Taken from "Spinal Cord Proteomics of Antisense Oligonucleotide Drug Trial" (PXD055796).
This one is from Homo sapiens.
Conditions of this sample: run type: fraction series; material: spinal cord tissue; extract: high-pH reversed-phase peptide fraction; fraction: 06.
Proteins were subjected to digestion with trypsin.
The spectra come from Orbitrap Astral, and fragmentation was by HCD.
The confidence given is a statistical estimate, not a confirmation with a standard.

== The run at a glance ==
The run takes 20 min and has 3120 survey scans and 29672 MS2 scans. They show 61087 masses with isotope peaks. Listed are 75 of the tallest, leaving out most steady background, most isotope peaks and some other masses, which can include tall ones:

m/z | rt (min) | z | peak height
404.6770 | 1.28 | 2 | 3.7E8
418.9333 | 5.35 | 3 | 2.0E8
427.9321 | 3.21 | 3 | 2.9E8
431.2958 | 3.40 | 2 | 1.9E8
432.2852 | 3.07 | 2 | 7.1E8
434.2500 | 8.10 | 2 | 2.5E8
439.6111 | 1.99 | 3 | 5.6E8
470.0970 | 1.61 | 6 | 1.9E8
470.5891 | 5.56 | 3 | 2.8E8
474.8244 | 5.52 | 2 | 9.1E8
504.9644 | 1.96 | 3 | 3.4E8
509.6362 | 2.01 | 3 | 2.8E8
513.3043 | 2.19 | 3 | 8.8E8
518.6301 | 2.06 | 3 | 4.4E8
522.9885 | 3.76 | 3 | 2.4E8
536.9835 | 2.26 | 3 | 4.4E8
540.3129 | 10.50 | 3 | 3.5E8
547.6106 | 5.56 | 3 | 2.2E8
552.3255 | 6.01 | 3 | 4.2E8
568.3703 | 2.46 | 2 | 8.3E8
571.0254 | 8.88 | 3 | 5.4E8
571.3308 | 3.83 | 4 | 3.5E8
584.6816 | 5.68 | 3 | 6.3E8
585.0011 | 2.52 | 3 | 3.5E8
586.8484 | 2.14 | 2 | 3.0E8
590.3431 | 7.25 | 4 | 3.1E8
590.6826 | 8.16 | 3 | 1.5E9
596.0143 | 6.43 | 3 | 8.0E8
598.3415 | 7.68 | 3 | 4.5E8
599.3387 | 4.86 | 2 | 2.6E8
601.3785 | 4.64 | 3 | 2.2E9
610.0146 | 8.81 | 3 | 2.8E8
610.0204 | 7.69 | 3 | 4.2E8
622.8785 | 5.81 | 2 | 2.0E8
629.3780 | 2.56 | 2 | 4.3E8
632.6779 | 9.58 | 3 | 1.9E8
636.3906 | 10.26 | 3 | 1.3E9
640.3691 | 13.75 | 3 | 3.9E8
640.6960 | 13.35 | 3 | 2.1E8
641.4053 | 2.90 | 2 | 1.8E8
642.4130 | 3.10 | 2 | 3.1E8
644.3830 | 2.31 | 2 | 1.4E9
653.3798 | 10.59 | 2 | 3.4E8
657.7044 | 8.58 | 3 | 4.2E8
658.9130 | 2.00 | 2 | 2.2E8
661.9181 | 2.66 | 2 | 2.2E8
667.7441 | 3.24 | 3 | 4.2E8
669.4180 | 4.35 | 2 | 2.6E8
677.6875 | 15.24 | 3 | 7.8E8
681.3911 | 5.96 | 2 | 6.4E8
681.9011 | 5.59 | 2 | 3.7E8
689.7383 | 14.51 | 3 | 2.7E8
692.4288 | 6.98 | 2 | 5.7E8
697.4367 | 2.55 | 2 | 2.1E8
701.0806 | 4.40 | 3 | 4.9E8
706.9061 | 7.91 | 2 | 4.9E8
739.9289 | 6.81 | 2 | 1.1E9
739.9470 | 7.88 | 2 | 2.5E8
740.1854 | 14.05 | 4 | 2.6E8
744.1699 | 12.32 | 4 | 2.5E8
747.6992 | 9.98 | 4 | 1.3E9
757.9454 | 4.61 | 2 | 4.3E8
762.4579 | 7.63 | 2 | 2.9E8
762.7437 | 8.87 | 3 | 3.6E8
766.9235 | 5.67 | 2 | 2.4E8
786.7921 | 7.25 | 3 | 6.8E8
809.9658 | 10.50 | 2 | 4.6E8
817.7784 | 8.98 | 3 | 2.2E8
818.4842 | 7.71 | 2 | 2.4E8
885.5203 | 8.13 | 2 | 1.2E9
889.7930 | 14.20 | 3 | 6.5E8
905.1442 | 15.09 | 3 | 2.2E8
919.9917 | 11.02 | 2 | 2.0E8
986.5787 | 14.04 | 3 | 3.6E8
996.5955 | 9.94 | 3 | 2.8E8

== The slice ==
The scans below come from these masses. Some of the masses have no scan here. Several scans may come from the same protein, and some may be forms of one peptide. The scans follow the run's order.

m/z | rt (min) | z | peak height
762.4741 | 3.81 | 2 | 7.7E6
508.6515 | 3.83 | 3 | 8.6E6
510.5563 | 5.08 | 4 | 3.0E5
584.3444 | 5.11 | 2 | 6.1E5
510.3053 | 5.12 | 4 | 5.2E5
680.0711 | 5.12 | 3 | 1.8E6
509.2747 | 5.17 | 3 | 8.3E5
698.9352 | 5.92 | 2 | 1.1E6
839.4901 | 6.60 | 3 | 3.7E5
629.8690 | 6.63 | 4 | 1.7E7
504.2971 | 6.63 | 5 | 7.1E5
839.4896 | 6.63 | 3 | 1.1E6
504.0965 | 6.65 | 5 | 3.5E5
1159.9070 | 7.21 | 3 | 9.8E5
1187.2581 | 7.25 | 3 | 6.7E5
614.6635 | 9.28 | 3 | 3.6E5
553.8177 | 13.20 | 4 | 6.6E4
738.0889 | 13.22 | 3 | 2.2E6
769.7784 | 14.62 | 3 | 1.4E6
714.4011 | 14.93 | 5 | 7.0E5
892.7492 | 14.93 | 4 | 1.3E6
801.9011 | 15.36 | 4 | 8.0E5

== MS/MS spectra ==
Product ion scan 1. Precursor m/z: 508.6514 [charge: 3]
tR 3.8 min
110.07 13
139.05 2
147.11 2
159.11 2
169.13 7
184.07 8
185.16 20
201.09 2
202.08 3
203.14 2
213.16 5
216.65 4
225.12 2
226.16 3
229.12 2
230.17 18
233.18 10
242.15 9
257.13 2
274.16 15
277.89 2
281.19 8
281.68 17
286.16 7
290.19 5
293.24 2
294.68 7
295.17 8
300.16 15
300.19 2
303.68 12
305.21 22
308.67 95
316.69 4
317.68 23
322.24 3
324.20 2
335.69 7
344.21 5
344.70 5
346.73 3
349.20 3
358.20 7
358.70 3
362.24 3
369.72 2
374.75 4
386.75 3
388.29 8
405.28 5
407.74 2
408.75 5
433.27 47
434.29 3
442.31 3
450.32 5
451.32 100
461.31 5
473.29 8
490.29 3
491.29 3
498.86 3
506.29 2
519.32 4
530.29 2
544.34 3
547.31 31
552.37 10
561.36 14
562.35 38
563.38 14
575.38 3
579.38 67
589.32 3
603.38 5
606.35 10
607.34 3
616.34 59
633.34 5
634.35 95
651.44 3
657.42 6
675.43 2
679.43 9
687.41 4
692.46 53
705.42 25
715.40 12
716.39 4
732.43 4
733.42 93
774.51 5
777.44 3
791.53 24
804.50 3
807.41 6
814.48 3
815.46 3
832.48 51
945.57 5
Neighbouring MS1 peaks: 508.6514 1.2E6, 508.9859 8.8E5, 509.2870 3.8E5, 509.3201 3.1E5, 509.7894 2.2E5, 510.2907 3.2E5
Assignment: [+304.2071]-QNSVVLQK[+304.2071] 0.99
Fragment matches: 451.32 y1, 634.35 b3, 733.42 b4, 579.38 y2, 616.34 b3-H2O, 692.46 y3, 832.48 b5, 433.27 b1, 562.35 y2-NH3, 547.31 b2, 705.42 a4, 791.53 y4, 305.21 intact tag, 185.16 int. VL-CO, 281.68 y2-NH3 2+, 561.36 y2-H2O, 715.40 b4-H2O, 606.35 a3, 242.15 int. LQ, 184.07 int. NS-H2O, 945.57 b6, 405.28 a1, 213.16 int. VL, 774.51 y4-NH3, 290.19 y2 2+, 716.39 b4-NH3, 519.32 a2, 434.29 y1-NH3, 814.48 b5-H2O, 346.73 y3 2+, 815.46 b5-NH3, 226.16 y1 2+, 202.08 int. NS, 530.29 b2-NH3, 675.43 y3-NH3

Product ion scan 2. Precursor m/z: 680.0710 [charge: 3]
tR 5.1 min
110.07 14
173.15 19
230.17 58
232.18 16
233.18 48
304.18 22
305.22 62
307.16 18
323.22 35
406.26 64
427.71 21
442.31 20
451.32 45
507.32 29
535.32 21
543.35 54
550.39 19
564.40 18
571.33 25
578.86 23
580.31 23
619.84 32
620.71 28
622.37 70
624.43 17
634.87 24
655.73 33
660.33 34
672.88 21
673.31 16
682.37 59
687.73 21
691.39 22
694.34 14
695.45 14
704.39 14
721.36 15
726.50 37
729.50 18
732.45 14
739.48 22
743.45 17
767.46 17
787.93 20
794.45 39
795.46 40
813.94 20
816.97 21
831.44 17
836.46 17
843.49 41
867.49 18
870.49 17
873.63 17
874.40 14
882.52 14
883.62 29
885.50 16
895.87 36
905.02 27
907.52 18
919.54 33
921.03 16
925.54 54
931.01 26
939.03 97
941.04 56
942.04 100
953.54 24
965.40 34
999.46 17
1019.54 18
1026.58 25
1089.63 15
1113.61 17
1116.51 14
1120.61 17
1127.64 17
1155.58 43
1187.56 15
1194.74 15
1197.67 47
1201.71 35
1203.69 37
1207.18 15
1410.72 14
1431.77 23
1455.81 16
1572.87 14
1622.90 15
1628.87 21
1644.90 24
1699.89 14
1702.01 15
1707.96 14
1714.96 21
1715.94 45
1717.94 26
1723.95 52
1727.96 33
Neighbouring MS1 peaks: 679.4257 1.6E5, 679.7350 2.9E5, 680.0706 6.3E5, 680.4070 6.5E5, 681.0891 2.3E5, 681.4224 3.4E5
Assignment: [+304.2071]-TFEISASDK[+304.2071]K[+304.2071] 0.99
Fragment matches: 622.37 y6 2+, 406.26 b1, 305.22 intact tag, 682.37 b3, 543.35 y4 2+, 451.32 y1, 1155.58 b8, 795.46 b4, 794.45 b9 2+, 883.62 y2, 953.54 b6, 578.86 y5 2+, 816.97 y9 2+, 535.32 b2-H2O, 442.31 y2 2+, 743.45 y8 2+, 767.46 a4

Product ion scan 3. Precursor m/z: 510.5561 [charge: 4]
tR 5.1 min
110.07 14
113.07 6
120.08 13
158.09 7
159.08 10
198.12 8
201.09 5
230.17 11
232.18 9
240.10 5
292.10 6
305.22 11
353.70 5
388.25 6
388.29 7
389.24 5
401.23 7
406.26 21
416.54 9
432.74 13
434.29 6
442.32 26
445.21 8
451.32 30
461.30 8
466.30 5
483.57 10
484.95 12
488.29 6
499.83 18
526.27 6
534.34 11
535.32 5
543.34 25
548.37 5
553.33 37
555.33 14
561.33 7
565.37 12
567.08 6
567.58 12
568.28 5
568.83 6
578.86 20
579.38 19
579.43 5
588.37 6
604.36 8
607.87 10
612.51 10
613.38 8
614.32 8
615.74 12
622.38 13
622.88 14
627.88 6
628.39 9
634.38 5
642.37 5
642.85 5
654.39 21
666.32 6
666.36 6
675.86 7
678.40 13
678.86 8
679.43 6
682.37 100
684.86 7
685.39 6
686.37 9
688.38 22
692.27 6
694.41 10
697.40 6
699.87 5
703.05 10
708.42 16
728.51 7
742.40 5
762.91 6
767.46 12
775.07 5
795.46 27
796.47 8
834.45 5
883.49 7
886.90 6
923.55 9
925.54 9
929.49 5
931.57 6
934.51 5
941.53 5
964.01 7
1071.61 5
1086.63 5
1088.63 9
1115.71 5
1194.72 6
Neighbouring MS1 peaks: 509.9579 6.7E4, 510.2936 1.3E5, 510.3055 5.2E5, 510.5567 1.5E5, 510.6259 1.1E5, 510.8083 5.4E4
Assignment: [+304.2071]-TFEISASDK[+304.2071]K[+304.2071] picked at isotope +1 0.99
Fragment matches: 682.37 b3, 553.33 b2, 451.32 y1, 795.46 b4, 442.32 y2 2+, 543.34 y4 2+, 654.39 a3, 406.26 b1, 578.86 y5 2+, 499.83 y3 2+, 622.88 y6 2+ isotope, 120.08 imm(F), 622.38 y6 2+, 767.46 a4, 534.34 y4-H2O 2+, 305.22 intact tag, 434.29 y1-NH3, 535.32 b2-H2O

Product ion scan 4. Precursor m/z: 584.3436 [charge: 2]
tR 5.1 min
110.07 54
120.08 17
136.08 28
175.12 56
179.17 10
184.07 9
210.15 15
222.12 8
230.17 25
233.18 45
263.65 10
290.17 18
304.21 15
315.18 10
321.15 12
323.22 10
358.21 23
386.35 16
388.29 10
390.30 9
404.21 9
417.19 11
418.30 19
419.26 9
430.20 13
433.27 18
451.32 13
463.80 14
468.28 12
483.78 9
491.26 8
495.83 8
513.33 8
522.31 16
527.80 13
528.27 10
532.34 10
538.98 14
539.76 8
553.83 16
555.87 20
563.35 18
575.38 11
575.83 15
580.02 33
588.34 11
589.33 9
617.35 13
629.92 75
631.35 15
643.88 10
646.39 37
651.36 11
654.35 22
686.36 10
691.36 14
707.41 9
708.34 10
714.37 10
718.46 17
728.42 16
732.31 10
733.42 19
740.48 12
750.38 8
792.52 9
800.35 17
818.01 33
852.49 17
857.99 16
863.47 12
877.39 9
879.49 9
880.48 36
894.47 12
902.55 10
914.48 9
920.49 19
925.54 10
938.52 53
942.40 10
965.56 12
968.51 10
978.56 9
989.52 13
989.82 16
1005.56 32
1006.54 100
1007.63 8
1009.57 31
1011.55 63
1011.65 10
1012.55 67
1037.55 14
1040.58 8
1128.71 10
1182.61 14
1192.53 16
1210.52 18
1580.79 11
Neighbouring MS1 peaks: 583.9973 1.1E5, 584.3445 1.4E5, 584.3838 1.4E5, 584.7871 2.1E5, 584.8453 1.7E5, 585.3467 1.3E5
Assignment: [+304.2071]-INNSFLR 0.90
Fragment matches: 175.12 y1, 646.39 b3, 880.48 b5, 418.30 b1, 733.42 b4, 852.49 a5, 120.08 imm(F), 522.31 y4, 575.83 p-NH3 2+, 863.47 b5-NH3, 532.34 b2, 390.30 a1, 750.38 y6

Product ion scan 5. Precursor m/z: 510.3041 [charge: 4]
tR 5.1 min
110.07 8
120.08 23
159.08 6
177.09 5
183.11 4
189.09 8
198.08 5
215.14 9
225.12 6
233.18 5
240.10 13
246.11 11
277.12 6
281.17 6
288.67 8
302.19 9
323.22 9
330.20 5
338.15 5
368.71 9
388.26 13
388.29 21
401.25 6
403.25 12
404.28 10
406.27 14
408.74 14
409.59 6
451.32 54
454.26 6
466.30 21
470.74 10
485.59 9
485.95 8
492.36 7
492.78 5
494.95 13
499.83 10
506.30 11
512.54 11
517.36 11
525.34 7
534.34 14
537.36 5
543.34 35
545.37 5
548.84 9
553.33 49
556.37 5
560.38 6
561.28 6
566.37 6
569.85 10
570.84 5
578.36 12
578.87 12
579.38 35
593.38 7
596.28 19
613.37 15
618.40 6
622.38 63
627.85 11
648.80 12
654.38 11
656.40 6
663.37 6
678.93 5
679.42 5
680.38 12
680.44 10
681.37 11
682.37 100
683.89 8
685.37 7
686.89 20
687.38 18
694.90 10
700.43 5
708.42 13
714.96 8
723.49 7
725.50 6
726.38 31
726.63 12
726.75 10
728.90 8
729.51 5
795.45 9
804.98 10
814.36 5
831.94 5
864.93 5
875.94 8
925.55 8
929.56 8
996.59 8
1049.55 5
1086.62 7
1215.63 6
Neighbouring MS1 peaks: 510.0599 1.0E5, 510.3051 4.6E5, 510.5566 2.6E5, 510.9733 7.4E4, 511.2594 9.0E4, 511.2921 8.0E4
The same neutral mass as scan 2, in a different charge state and at about the same time. Recurring here: that scan's b1, b3, b4, y1, y4 2+, y5 2+ and y6 2+.
Assignment: [+304.2071]-TFEISASDK[+304.2071]K[+304.2071] 0.99
Fragment matches: 682.37 b3, 622.38 y6 2+, 451.32 y1, 553.33 b2, 543.34 y4 2+, 120.08 imm(F), 613.37 y6-H2O 2+, 406.27 b1, 534.34 y4-H2O 2+, 578.87 y5 2+, 246.11 int. SAS, 654.38 a3, 569.85 y5-H2O 2+, 499.83 y3 2+, 795.45 b4, 525.34 a2, 678.93 y7 2+

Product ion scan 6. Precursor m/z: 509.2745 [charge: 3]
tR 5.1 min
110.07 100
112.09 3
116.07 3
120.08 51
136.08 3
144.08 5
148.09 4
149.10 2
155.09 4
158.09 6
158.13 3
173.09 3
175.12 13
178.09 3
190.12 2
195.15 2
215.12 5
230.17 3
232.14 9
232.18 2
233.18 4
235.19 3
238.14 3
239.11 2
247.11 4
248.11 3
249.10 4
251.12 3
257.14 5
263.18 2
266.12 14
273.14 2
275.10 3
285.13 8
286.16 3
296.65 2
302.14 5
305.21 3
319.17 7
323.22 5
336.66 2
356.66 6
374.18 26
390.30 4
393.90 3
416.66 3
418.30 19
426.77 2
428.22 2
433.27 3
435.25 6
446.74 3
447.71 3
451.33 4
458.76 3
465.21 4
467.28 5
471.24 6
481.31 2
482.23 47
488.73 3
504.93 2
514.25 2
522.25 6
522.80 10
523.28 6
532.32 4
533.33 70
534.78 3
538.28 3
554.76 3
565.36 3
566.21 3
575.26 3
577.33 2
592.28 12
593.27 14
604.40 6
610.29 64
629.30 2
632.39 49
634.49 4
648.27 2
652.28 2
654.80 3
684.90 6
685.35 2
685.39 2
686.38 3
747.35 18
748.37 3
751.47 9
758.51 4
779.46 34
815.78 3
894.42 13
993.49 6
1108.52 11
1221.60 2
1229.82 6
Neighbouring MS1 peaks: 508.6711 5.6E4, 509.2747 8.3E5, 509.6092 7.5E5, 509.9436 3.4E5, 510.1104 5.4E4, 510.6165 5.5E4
Assignment: [+304.2071]-IDVFHQYSGR 0.99
Fragment matches: 110.07 imm(H), 533.33 b2, 610.29 y5, 120.08 imm(F), 632.39 b3, 482.23 y4, 779.46 b4, 374.18 y6 2+, 418.30 b1, 747.35 y6, 266.12 int. HQ, 593.27 y5-NH3, 894.42 y7, 175.12 y1, 592.28 y5-H2O, 1108.52 y9, 522.80 b6 2+, 232.14 y2, 751.47 a4, 285.13 int. FH, 319.17 y3, 604.40 a3, 158.09 y1-NH3, 993.49 y8, 257.14 int. FH-CO, 215.12 y2-NH3, 302.14 y3-NH3, 390.30 a1, 465.21 y4-NH3, 305.21 intact tag, 488.73 y8-NH3 2+, 112.09 imm(R-NH3), 458.76 b5 2+, 136.08 imm(Y), 554.76 y9 2+, 447.71 y7 2+, 296.65 y5-H2O 2+

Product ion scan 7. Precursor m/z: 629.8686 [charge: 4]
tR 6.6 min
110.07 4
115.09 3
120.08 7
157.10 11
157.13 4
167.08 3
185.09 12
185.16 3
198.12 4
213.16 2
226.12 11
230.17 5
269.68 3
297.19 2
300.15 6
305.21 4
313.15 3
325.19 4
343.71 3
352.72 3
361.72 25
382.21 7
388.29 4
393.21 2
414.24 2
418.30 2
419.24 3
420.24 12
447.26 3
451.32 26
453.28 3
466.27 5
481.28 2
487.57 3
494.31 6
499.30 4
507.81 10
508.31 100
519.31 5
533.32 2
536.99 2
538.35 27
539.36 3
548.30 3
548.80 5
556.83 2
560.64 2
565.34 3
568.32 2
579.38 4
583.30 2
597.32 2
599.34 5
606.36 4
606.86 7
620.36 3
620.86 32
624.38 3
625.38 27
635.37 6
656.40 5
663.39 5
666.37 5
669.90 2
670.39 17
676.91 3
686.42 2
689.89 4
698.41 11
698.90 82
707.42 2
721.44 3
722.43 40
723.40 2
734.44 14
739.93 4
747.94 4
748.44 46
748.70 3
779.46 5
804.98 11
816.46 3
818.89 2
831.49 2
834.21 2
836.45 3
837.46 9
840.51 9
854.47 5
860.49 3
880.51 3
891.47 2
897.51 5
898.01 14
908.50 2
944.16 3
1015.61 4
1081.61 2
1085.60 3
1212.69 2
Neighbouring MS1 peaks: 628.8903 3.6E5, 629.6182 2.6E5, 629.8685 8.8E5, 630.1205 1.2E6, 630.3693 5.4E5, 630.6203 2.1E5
Assignment: [+304.2071]-DYK[+304.2071]PQVGVIADPSSK[+304.2071] 0.99
Fragment matches: 508.31 b3 2+, 698.90 b7 2+, 748.44 b8 2+, 722.43 y4, 620.86 b5 2+, 538.35 y2, 625.38 y3, 451.32 y1, 361.72 y4 2+, 670.39 b6 2+, 898.01 b11 2+, 185.09 int. PS, 420.24 b1, 157.10 int. VG, 226.12 int. PQ, 804.98 b9 2+, 837.46 y5, 382.21 int. PQVG, 300.15 int. IAD, 739.93 b8-NH3 2+, 499.30 b3-H2O 2+, 1015.61 b3, 325.19 int. PQV, 198.12 int. PQ-CO, 305.21 intact tag, 269.68 y2 2+, 352.72 y4-H2O 2+, 167.08 int. PS-H2O, 419.24 y5 2+, 185.16 int. VI-CO, 583.30 b2, 831.49 b10-H2O 2+, 891.47 y6-NH3, 213.16 int. VI, 908.50 y6, 556.83 b4 2+

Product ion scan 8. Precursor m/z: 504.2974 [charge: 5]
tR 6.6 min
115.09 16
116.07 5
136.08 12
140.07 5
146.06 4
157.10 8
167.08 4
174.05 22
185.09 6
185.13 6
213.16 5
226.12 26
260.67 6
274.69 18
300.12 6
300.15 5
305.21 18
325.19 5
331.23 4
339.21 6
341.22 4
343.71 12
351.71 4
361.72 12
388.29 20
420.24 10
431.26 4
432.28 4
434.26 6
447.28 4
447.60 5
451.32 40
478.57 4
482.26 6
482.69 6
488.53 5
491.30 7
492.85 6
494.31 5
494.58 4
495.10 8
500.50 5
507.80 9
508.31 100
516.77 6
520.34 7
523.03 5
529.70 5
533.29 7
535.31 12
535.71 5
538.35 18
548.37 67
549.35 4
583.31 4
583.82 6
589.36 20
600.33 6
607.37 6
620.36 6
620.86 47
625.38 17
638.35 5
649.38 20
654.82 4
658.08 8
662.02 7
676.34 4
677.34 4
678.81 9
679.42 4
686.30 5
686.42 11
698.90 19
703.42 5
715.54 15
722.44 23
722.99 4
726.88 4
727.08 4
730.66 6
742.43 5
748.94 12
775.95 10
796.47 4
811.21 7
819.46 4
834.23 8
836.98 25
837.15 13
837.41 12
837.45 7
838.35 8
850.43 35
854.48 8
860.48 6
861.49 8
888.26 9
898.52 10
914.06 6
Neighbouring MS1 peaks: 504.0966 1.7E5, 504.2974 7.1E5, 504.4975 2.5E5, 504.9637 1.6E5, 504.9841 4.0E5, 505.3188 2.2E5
Assignment: [+304.2071]-DYK[+304.2071]PQVGVIADPSSK[+304.2071] picked at isotope +1 0.99
Fragment matches: 508.31 b3 2+, 620.86 b5 2+, 451.32 y1, 722.44 y4, 698.90 b7 2+, 538.35 y2, 305.21 intact tag, 625.38 y3, 136.08 imm(Y), 361.72 y4 2+, 420.24 b1, 520.34 y2-H2O, 260.67 y2-H2O 2+, 300.12 int. DPS, 607.37 y3-H2O, 300.15 int. IAD, 742.43 y12-H2O 2+, 325.19 int. PQV, 819.46 y5-H2O, 583.31 b2, 341.22 int. GVIA, 796.47 b9-NH3 2+

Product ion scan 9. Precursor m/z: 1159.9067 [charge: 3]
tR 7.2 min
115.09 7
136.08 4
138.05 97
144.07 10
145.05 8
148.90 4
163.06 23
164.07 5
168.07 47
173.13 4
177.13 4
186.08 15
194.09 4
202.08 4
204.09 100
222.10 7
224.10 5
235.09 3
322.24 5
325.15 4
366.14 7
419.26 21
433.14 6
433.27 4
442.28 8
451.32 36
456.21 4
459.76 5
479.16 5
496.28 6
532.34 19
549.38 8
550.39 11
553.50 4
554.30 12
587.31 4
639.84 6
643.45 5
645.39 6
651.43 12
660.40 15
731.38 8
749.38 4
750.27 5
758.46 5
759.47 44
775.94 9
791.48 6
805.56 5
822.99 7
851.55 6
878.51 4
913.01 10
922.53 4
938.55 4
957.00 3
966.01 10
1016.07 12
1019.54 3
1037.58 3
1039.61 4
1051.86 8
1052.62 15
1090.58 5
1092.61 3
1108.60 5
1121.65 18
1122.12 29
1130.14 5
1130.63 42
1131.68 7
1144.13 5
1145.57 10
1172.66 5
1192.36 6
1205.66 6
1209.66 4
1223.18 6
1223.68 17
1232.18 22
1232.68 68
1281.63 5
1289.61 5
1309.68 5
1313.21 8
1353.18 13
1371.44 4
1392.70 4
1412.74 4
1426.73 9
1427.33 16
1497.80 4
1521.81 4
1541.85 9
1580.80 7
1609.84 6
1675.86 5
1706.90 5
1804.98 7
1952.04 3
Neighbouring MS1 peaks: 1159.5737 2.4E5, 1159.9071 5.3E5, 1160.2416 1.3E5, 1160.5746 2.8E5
Assignment: [+304.2071]-NLQVYN[+1216.4229]ATSNSLTVK[+304.2071] picked at isotope +1 0.90
Fragment matches: 204.09 HexNAc oxonium, 138.05 HexNAc fragment oxonium, 1232.68 Y1 2+ isotope, 168.07 HexNAc-2H2O oxonium, 759.47 b4, 1130.63 Y0 2+, 451.32 y1, 1232.18 Y1 2+, 419.26 b1, 532.34 b2, 1052.62 y7, 186.08 HexNAc-H2O oxonium, 660.40 b3, 651.43 y3, 550.39 y2, 913.01 y14-NH3 2+, 144.07 HexNAc fragment oxonium, 366.14 HexHexNAc oxonium, 1609.84 b12, 851.55 y5, 1090.58 b7-NH3, 136.08 imm(Y), 1392.70 b10-NH3, 202.08 int. SN, 922.53 b5, 1019.54 b6-NH3

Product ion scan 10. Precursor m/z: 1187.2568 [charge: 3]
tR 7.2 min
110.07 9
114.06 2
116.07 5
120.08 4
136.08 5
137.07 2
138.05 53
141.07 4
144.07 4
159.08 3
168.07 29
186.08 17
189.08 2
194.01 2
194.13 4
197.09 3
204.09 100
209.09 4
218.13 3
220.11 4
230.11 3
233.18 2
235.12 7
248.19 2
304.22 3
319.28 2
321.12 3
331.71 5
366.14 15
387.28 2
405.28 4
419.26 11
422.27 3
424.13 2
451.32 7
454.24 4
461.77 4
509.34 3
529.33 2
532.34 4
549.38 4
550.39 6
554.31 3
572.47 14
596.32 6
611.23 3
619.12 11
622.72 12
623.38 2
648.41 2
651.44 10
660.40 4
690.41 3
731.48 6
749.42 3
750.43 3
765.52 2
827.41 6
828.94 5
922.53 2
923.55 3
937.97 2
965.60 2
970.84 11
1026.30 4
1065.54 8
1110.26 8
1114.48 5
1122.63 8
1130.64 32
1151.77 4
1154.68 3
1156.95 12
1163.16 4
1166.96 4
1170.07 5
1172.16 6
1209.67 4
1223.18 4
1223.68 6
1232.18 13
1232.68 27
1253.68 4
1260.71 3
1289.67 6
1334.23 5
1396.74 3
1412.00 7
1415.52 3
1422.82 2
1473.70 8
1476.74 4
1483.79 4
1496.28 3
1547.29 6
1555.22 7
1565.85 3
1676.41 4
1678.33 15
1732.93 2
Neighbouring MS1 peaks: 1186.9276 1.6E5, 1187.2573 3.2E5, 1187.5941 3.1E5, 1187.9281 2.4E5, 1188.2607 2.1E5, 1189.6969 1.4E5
Assignment: [+304.2071]-NLQVYN[+1298.4760]ATSNSLTVK[+304.2071] picked at isotope +1 0.90
Fragment matches: 204.09 HexNAc oxonium, 138.05 HexNAc fragment oxonium, 1130.64 Y0 2+, 168.07 HexNAc-2H2O oxonium, 1232.68 Y1 2+ isotope, 186.08 HexNAc-H2O oxonium, 366.14 HexHexNAc oxonium, 1232.18 Y1 2+, 419.26 b1, 651.44 y3, 451.32 y1, 550.39 y2, 136.08 imm(Y), 1483.79 y11-H2O, 660.40 b3, 532.34 b2, 144.07 HexNAc fragment oxonium, 922.53 b5, 965.60 y6

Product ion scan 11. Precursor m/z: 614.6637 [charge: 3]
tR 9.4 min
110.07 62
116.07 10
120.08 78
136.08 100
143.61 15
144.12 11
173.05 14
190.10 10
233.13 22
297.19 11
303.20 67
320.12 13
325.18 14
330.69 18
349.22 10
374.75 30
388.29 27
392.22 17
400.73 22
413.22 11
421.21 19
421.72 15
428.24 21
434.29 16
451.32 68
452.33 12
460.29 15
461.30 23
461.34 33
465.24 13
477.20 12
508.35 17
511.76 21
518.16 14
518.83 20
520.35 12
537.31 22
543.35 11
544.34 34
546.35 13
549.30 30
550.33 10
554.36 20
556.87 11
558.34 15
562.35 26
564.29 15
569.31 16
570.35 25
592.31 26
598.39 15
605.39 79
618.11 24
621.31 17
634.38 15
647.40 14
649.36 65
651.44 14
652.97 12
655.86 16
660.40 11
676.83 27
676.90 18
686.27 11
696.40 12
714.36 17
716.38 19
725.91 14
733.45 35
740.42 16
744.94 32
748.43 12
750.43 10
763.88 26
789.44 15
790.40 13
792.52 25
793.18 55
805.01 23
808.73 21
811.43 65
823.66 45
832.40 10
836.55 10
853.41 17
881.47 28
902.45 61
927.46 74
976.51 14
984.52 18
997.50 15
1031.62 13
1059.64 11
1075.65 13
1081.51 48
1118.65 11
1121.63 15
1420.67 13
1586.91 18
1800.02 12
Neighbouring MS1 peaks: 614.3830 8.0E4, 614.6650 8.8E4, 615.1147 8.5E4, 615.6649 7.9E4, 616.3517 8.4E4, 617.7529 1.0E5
Assignment: [+304.2071]-C[+57.0215]LAYDFYPGK[+304.2071] 0.98
Fragment matches: 136.08 imm(Y), 605.39 y3, 120.08 imm(F), 927.46 b5, 451.32 y1, 303.20 y3 2+, 649.36 b3, 508.35 y2, 434.29 y1-NH3, 465.24 b1, 550.33 a2

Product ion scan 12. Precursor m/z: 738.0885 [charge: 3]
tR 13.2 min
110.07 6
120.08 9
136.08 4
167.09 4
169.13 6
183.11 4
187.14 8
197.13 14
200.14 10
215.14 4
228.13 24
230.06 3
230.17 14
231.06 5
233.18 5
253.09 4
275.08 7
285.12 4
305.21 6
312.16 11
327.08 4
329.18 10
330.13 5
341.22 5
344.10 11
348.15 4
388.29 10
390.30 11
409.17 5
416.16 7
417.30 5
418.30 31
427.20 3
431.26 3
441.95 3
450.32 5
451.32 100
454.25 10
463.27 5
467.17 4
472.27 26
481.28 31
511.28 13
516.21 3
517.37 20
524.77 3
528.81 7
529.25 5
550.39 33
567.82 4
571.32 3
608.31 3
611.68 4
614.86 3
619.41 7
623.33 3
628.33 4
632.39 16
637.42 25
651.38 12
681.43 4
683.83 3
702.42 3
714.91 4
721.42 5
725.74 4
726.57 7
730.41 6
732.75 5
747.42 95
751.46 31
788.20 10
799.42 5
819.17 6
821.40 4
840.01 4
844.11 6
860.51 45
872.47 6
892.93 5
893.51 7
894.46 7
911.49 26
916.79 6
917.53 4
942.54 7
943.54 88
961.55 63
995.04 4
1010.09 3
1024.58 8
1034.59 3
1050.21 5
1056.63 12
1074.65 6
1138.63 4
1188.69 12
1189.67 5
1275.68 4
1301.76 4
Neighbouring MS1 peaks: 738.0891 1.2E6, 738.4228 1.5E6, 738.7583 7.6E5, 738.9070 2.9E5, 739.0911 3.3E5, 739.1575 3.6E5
Assignment: [+304.2071]-IVDDLTINLC[+57.0215]NSVK[+304.2071] 0.99
Fragment matches: 451.32 y1, 747.42 b4, 943.54 b6-H2O, 961.55 b6, 860.51 b5, 550.39 y2, 751.46 y4, 418.30 b1, 911.49 y5, 637.42 y3, 228.13 int. IN, 517.37 b2, 632.39 b3, 197.13 int. LT-H2O, 1056.63 b7-H2O, 1188.69 b8, 390.30 a1, 200.14 int. IN-CO, 329.18 int. TIN, 187.14 int. LT-CO, 1024.58 y6, 275.08 int. C[+57.0215]N, 894.46 y5-NH3, 619.41 y3-H2O, 305.21 intact tag, 1074.65 b7, 231.06 int. DD, 330.13 int. VDD, 341.22 int. INL, 215.14 int. LT, 1138.63 y7, 1301.76 b9

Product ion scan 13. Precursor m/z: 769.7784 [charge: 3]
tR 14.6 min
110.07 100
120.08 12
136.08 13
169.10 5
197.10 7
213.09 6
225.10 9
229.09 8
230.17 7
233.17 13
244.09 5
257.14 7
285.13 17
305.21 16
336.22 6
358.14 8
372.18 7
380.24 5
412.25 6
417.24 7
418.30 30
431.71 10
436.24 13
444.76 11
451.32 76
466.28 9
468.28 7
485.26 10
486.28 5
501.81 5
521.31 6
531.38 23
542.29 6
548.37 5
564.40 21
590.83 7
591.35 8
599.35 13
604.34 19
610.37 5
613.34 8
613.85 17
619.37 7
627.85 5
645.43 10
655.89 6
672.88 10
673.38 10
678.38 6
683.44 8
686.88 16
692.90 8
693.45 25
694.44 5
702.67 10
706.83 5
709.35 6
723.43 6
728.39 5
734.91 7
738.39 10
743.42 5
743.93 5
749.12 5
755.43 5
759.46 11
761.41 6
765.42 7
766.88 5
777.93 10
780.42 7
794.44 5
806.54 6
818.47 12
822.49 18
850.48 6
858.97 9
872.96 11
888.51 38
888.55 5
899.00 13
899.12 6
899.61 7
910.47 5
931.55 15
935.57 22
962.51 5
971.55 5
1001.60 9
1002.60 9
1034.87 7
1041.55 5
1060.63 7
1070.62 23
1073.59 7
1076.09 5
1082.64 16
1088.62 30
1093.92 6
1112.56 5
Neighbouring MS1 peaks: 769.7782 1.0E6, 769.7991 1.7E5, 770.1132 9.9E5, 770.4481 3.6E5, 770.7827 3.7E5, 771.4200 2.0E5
Assignment: [+304.2071]-LINNELSHFLEEIK[+304.2071] 0.99
Fragment matches: 110.07 imm(H), 451.32 y1, 888.51 b5, 1088.62 b7, 418.30 b1, 693.45 y3, 531.38 b2, 1070.62 b7-H2O, 935.57 y5, 564.40 y2, 604.34 b8-H2O 2+, 822.49 y4, 285.13 int. HF, 686.88 b9 2+, 305.21 intact tag, 1082.64 y6, 120.08 imm(F), 759.46 b4, 645.43 b3, 485.26 int. LEEI, 225.10 int. SH, 1002.60 b6 isotope, 1001.60 b6, 613.34 b8 2+, 358.14 int. NNE, 229.09 int. NN, 1060.63 a7, 257.14 int. HF-CO, 197.10 int. SH-CO, 372.18 int. LEE, 734.91 b10-NH3 2+, 743.42 b10 2+, 244.09 int. NE

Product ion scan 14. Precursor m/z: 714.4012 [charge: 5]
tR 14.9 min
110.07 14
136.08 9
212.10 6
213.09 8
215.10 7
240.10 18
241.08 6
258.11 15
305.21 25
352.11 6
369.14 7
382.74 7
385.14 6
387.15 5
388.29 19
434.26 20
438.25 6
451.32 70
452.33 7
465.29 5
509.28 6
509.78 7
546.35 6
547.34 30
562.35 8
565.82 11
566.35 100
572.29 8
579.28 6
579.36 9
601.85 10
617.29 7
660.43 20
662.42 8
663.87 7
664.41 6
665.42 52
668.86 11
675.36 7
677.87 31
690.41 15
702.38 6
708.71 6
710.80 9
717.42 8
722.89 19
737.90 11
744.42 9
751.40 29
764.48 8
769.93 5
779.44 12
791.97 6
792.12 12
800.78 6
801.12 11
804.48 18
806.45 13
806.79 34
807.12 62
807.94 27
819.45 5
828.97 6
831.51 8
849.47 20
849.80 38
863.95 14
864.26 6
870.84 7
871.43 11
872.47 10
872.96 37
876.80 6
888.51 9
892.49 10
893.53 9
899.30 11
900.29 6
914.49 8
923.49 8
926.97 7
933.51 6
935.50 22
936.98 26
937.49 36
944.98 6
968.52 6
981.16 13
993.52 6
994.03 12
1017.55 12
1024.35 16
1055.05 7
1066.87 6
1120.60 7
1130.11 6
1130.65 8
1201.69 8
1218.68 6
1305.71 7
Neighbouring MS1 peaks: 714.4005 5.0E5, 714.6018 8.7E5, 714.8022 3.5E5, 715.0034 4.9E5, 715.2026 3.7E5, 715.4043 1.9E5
Assignment: [+304.2071]-ELINNELSHFLEEIK[+304.2071]EQEVVDK[+304.2071] 0.99
Fragment matches: 566.35 y2, 451.32 y1, 807.12 b15 3+ isotope, 665.42 y3, 849.80 b16 3+, 937.49 b13 2+ isotope, 806.79 b15 3+, 677.87 b9 2+, 547.34 b2, 751.40 b10 2+, 807.94 b11 2+, 936.98 b13 2+, 305.21 intact tag, 935.50 b18 3+, 434.26 b1, 660.43 b3, 240.10 int. EQ-H2O, 804.48 int. EEIK[+304.2071], 258.11 int. EQ, 690.41 int. K[+304.2071]EQ, 863.95 b12-NH3 2+, 110.07 imm(H), 1017.55 b6, 994.03 b14 2+ isotope, 668.86 b9-H2O 2+, 872.47 b12 2+, 892.49 b17 3+, 893.53 y5, 710.80 p-H2O 5+, 888.51 b5, 764.48 y4, 562.35 int. K[+304.2071]E, 369.14 int. EQE-H2O, 382.74 y4 2+, 215.10 int. VD, 968.52 b19 3+, 993.52 b14 2+, 791.97 y8 2+, 819.45 int. K[+304.2071]EQE, 387.15 int. EQE

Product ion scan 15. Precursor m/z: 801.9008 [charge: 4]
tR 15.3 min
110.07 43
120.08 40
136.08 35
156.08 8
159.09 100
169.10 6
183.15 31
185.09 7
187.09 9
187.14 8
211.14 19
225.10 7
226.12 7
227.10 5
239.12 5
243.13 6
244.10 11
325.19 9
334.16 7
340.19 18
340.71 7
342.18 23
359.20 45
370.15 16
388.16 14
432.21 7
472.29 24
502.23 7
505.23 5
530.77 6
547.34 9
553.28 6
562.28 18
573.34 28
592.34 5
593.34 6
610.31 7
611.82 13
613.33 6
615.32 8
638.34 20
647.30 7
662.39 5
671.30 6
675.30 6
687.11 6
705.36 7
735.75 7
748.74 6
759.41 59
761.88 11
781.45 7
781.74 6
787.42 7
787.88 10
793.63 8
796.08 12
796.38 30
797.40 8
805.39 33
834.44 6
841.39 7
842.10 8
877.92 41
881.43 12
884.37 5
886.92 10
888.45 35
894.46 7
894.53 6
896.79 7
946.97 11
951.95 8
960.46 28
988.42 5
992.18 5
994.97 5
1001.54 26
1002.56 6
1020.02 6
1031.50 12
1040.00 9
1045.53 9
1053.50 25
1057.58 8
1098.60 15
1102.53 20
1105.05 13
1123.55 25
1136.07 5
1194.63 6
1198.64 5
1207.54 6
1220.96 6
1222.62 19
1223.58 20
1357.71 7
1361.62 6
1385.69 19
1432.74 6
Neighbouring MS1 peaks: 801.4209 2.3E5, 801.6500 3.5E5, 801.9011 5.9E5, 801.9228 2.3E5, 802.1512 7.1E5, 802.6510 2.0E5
Assignment: [+304.2071]-FGEENIEVYHSYFWPLEWTIPSR picked at isotope +1 0.99
Fragment matches: 159.09 imm(W), 759.41 y6, 359.20 y3, 110.07 imm(H), 877.92 b12-H2O 2+, 120.08 imm(F), 888.45 y7, 136.08 imm(Y), 805.39 b11 2+, 183.15 int. PL-CO, 796.38 b11-H2O 2+, 573.34 y5, 960.46 b13 2+, 1001.54 y8, 1053.50 b14 2+, 1123.55 b7, 472.29 y4, 342.18 y3-NH3, 638.34 b3, 1385.69 b9, 1222.62 b8, 211.14 int. PL, 340.19 int. PLE, 370.15 int. YHS-H2O, 1098.60 y9, 388.16 int. YHS, 881.43 b5, 761.88 b10 2+, 886.92 b12 2+, 797.40 p-NH3 4+, 951.95 b13-NH3 2+, 185.09 int. PS, 225.10 int. HS, 243.13 int. IE, 1194.63 a8

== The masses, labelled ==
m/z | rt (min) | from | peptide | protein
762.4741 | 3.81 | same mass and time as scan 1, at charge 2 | [+304.2071]-QNSVVLQK[+304.2071] | COL12A1
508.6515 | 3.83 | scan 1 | [+304.2071]-QNSVVLQK[+304.2071] | COL12A1
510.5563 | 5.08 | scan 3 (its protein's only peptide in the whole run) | [+304.2071]-TFEISASDK[+304.2071]K[+304.2071] picked at isotope +1 | SWAP70 (rests on one peptide)
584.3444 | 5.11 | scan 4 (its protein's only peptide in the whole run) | [+304.2071]-INNSFLR | PPP2R2B (rests on one peptide)
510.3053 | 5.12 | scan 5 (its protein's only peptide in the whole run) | [+304.2071]-TFEISASDK[+304.2071]K[+304.2071] | SWAP70 (rests on one peptide)
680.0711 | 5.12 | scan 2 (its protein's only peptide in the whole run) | [+304.2071]-TFEISASDK[+304.2071]K[+304.2071] | SWAP70 (rests on one peptide)
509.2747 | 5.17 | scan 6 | [+304.2071]-IDVFHQYSGR | S100B
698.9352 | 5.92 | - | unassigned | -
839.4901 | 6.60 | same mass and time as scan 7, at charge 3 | [+304.2071]-DYK[+304.2071]PQVGVIADPSSK[+304.2071] | COL12A1
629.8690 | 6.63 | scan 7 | [+304.2071]-DYK[+304.2071]PQVGVIADPSSK[+304.2071] | COL12A1
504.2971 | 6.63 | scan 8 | [+304.2071]-DYK[+304.2071]PQVGVIADPSSK[+304.2071] picked at isotope +1 | COL12A1
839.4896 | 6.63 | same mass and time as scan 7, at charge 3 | [+304.2071]-DYK[+304.2071]PQVGVIADPSSK[+304.2071] | COL12A1
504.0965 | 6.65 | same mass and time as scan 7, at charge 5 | [+304.2071]-DYK[+304.2071]PQVGVIADPSSK[+304.2071] | COL12A1
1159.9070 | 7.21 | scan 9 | [+304.2071]-NLQVYN[+1216.4229]ATSNSLTVK[+304.2071] picked at isotope +1 | COL12A1
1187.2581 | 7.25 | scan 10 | [+304.2071]-NLQVYN[+1298.4760]ATSNSLTVK[+304.2071] picked at isotope +1 | COL12A1
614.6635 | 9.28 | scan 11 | [+304.2071]-C[+57.0215]LAYDFYPGK[+304.2071] | AZGP1
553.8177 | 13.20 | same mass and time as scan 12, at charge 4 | [+304.2071]-IVDDLTINLC[+57.0215]NSVK[+304.2071] | COL12A1
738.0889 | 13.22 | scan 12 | [+304.2071]-IVDDLTINLC[+57.0215]NSVK[+304.2071] | COL12A1
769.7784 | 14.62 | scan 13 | [+304.2071]-LINNELSHFLEEIK[+304.2071] | S100B
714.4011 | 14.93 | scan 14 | [+304.2071]-ELINNELSHFLEEIK[+304.2071]EQEVVDK[+304.2071] | S100B
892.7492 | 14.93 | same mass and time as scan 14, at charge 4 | [+304.2071]-ELINNELSHFLEEIK[+304.2071]EQEVVDK[+304.2071] | S100B
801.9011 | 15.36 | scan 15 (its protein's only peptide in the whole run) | [+304.2071]-FGEENIEVYHSYFWPLEWTIPSR picked at isotope +1 | TXNRD1 (rests on one peptide)

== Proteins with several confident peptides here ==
- Scans 1, 7, 8, 9, 10 and 12: 4 peptides of Collagen alpha-1(XII) chain (COL12A1, Q99715). These scans cover residues 1367-1380, 1758-1772, 1805-1812 and 2603-2617 of its 3063 residues.
- Scans 6, 13 and 14: 3 peptides of Protein S100-B (S100B, P04271). These scans cover residues 12-21 and 35-56 of its 92 residues.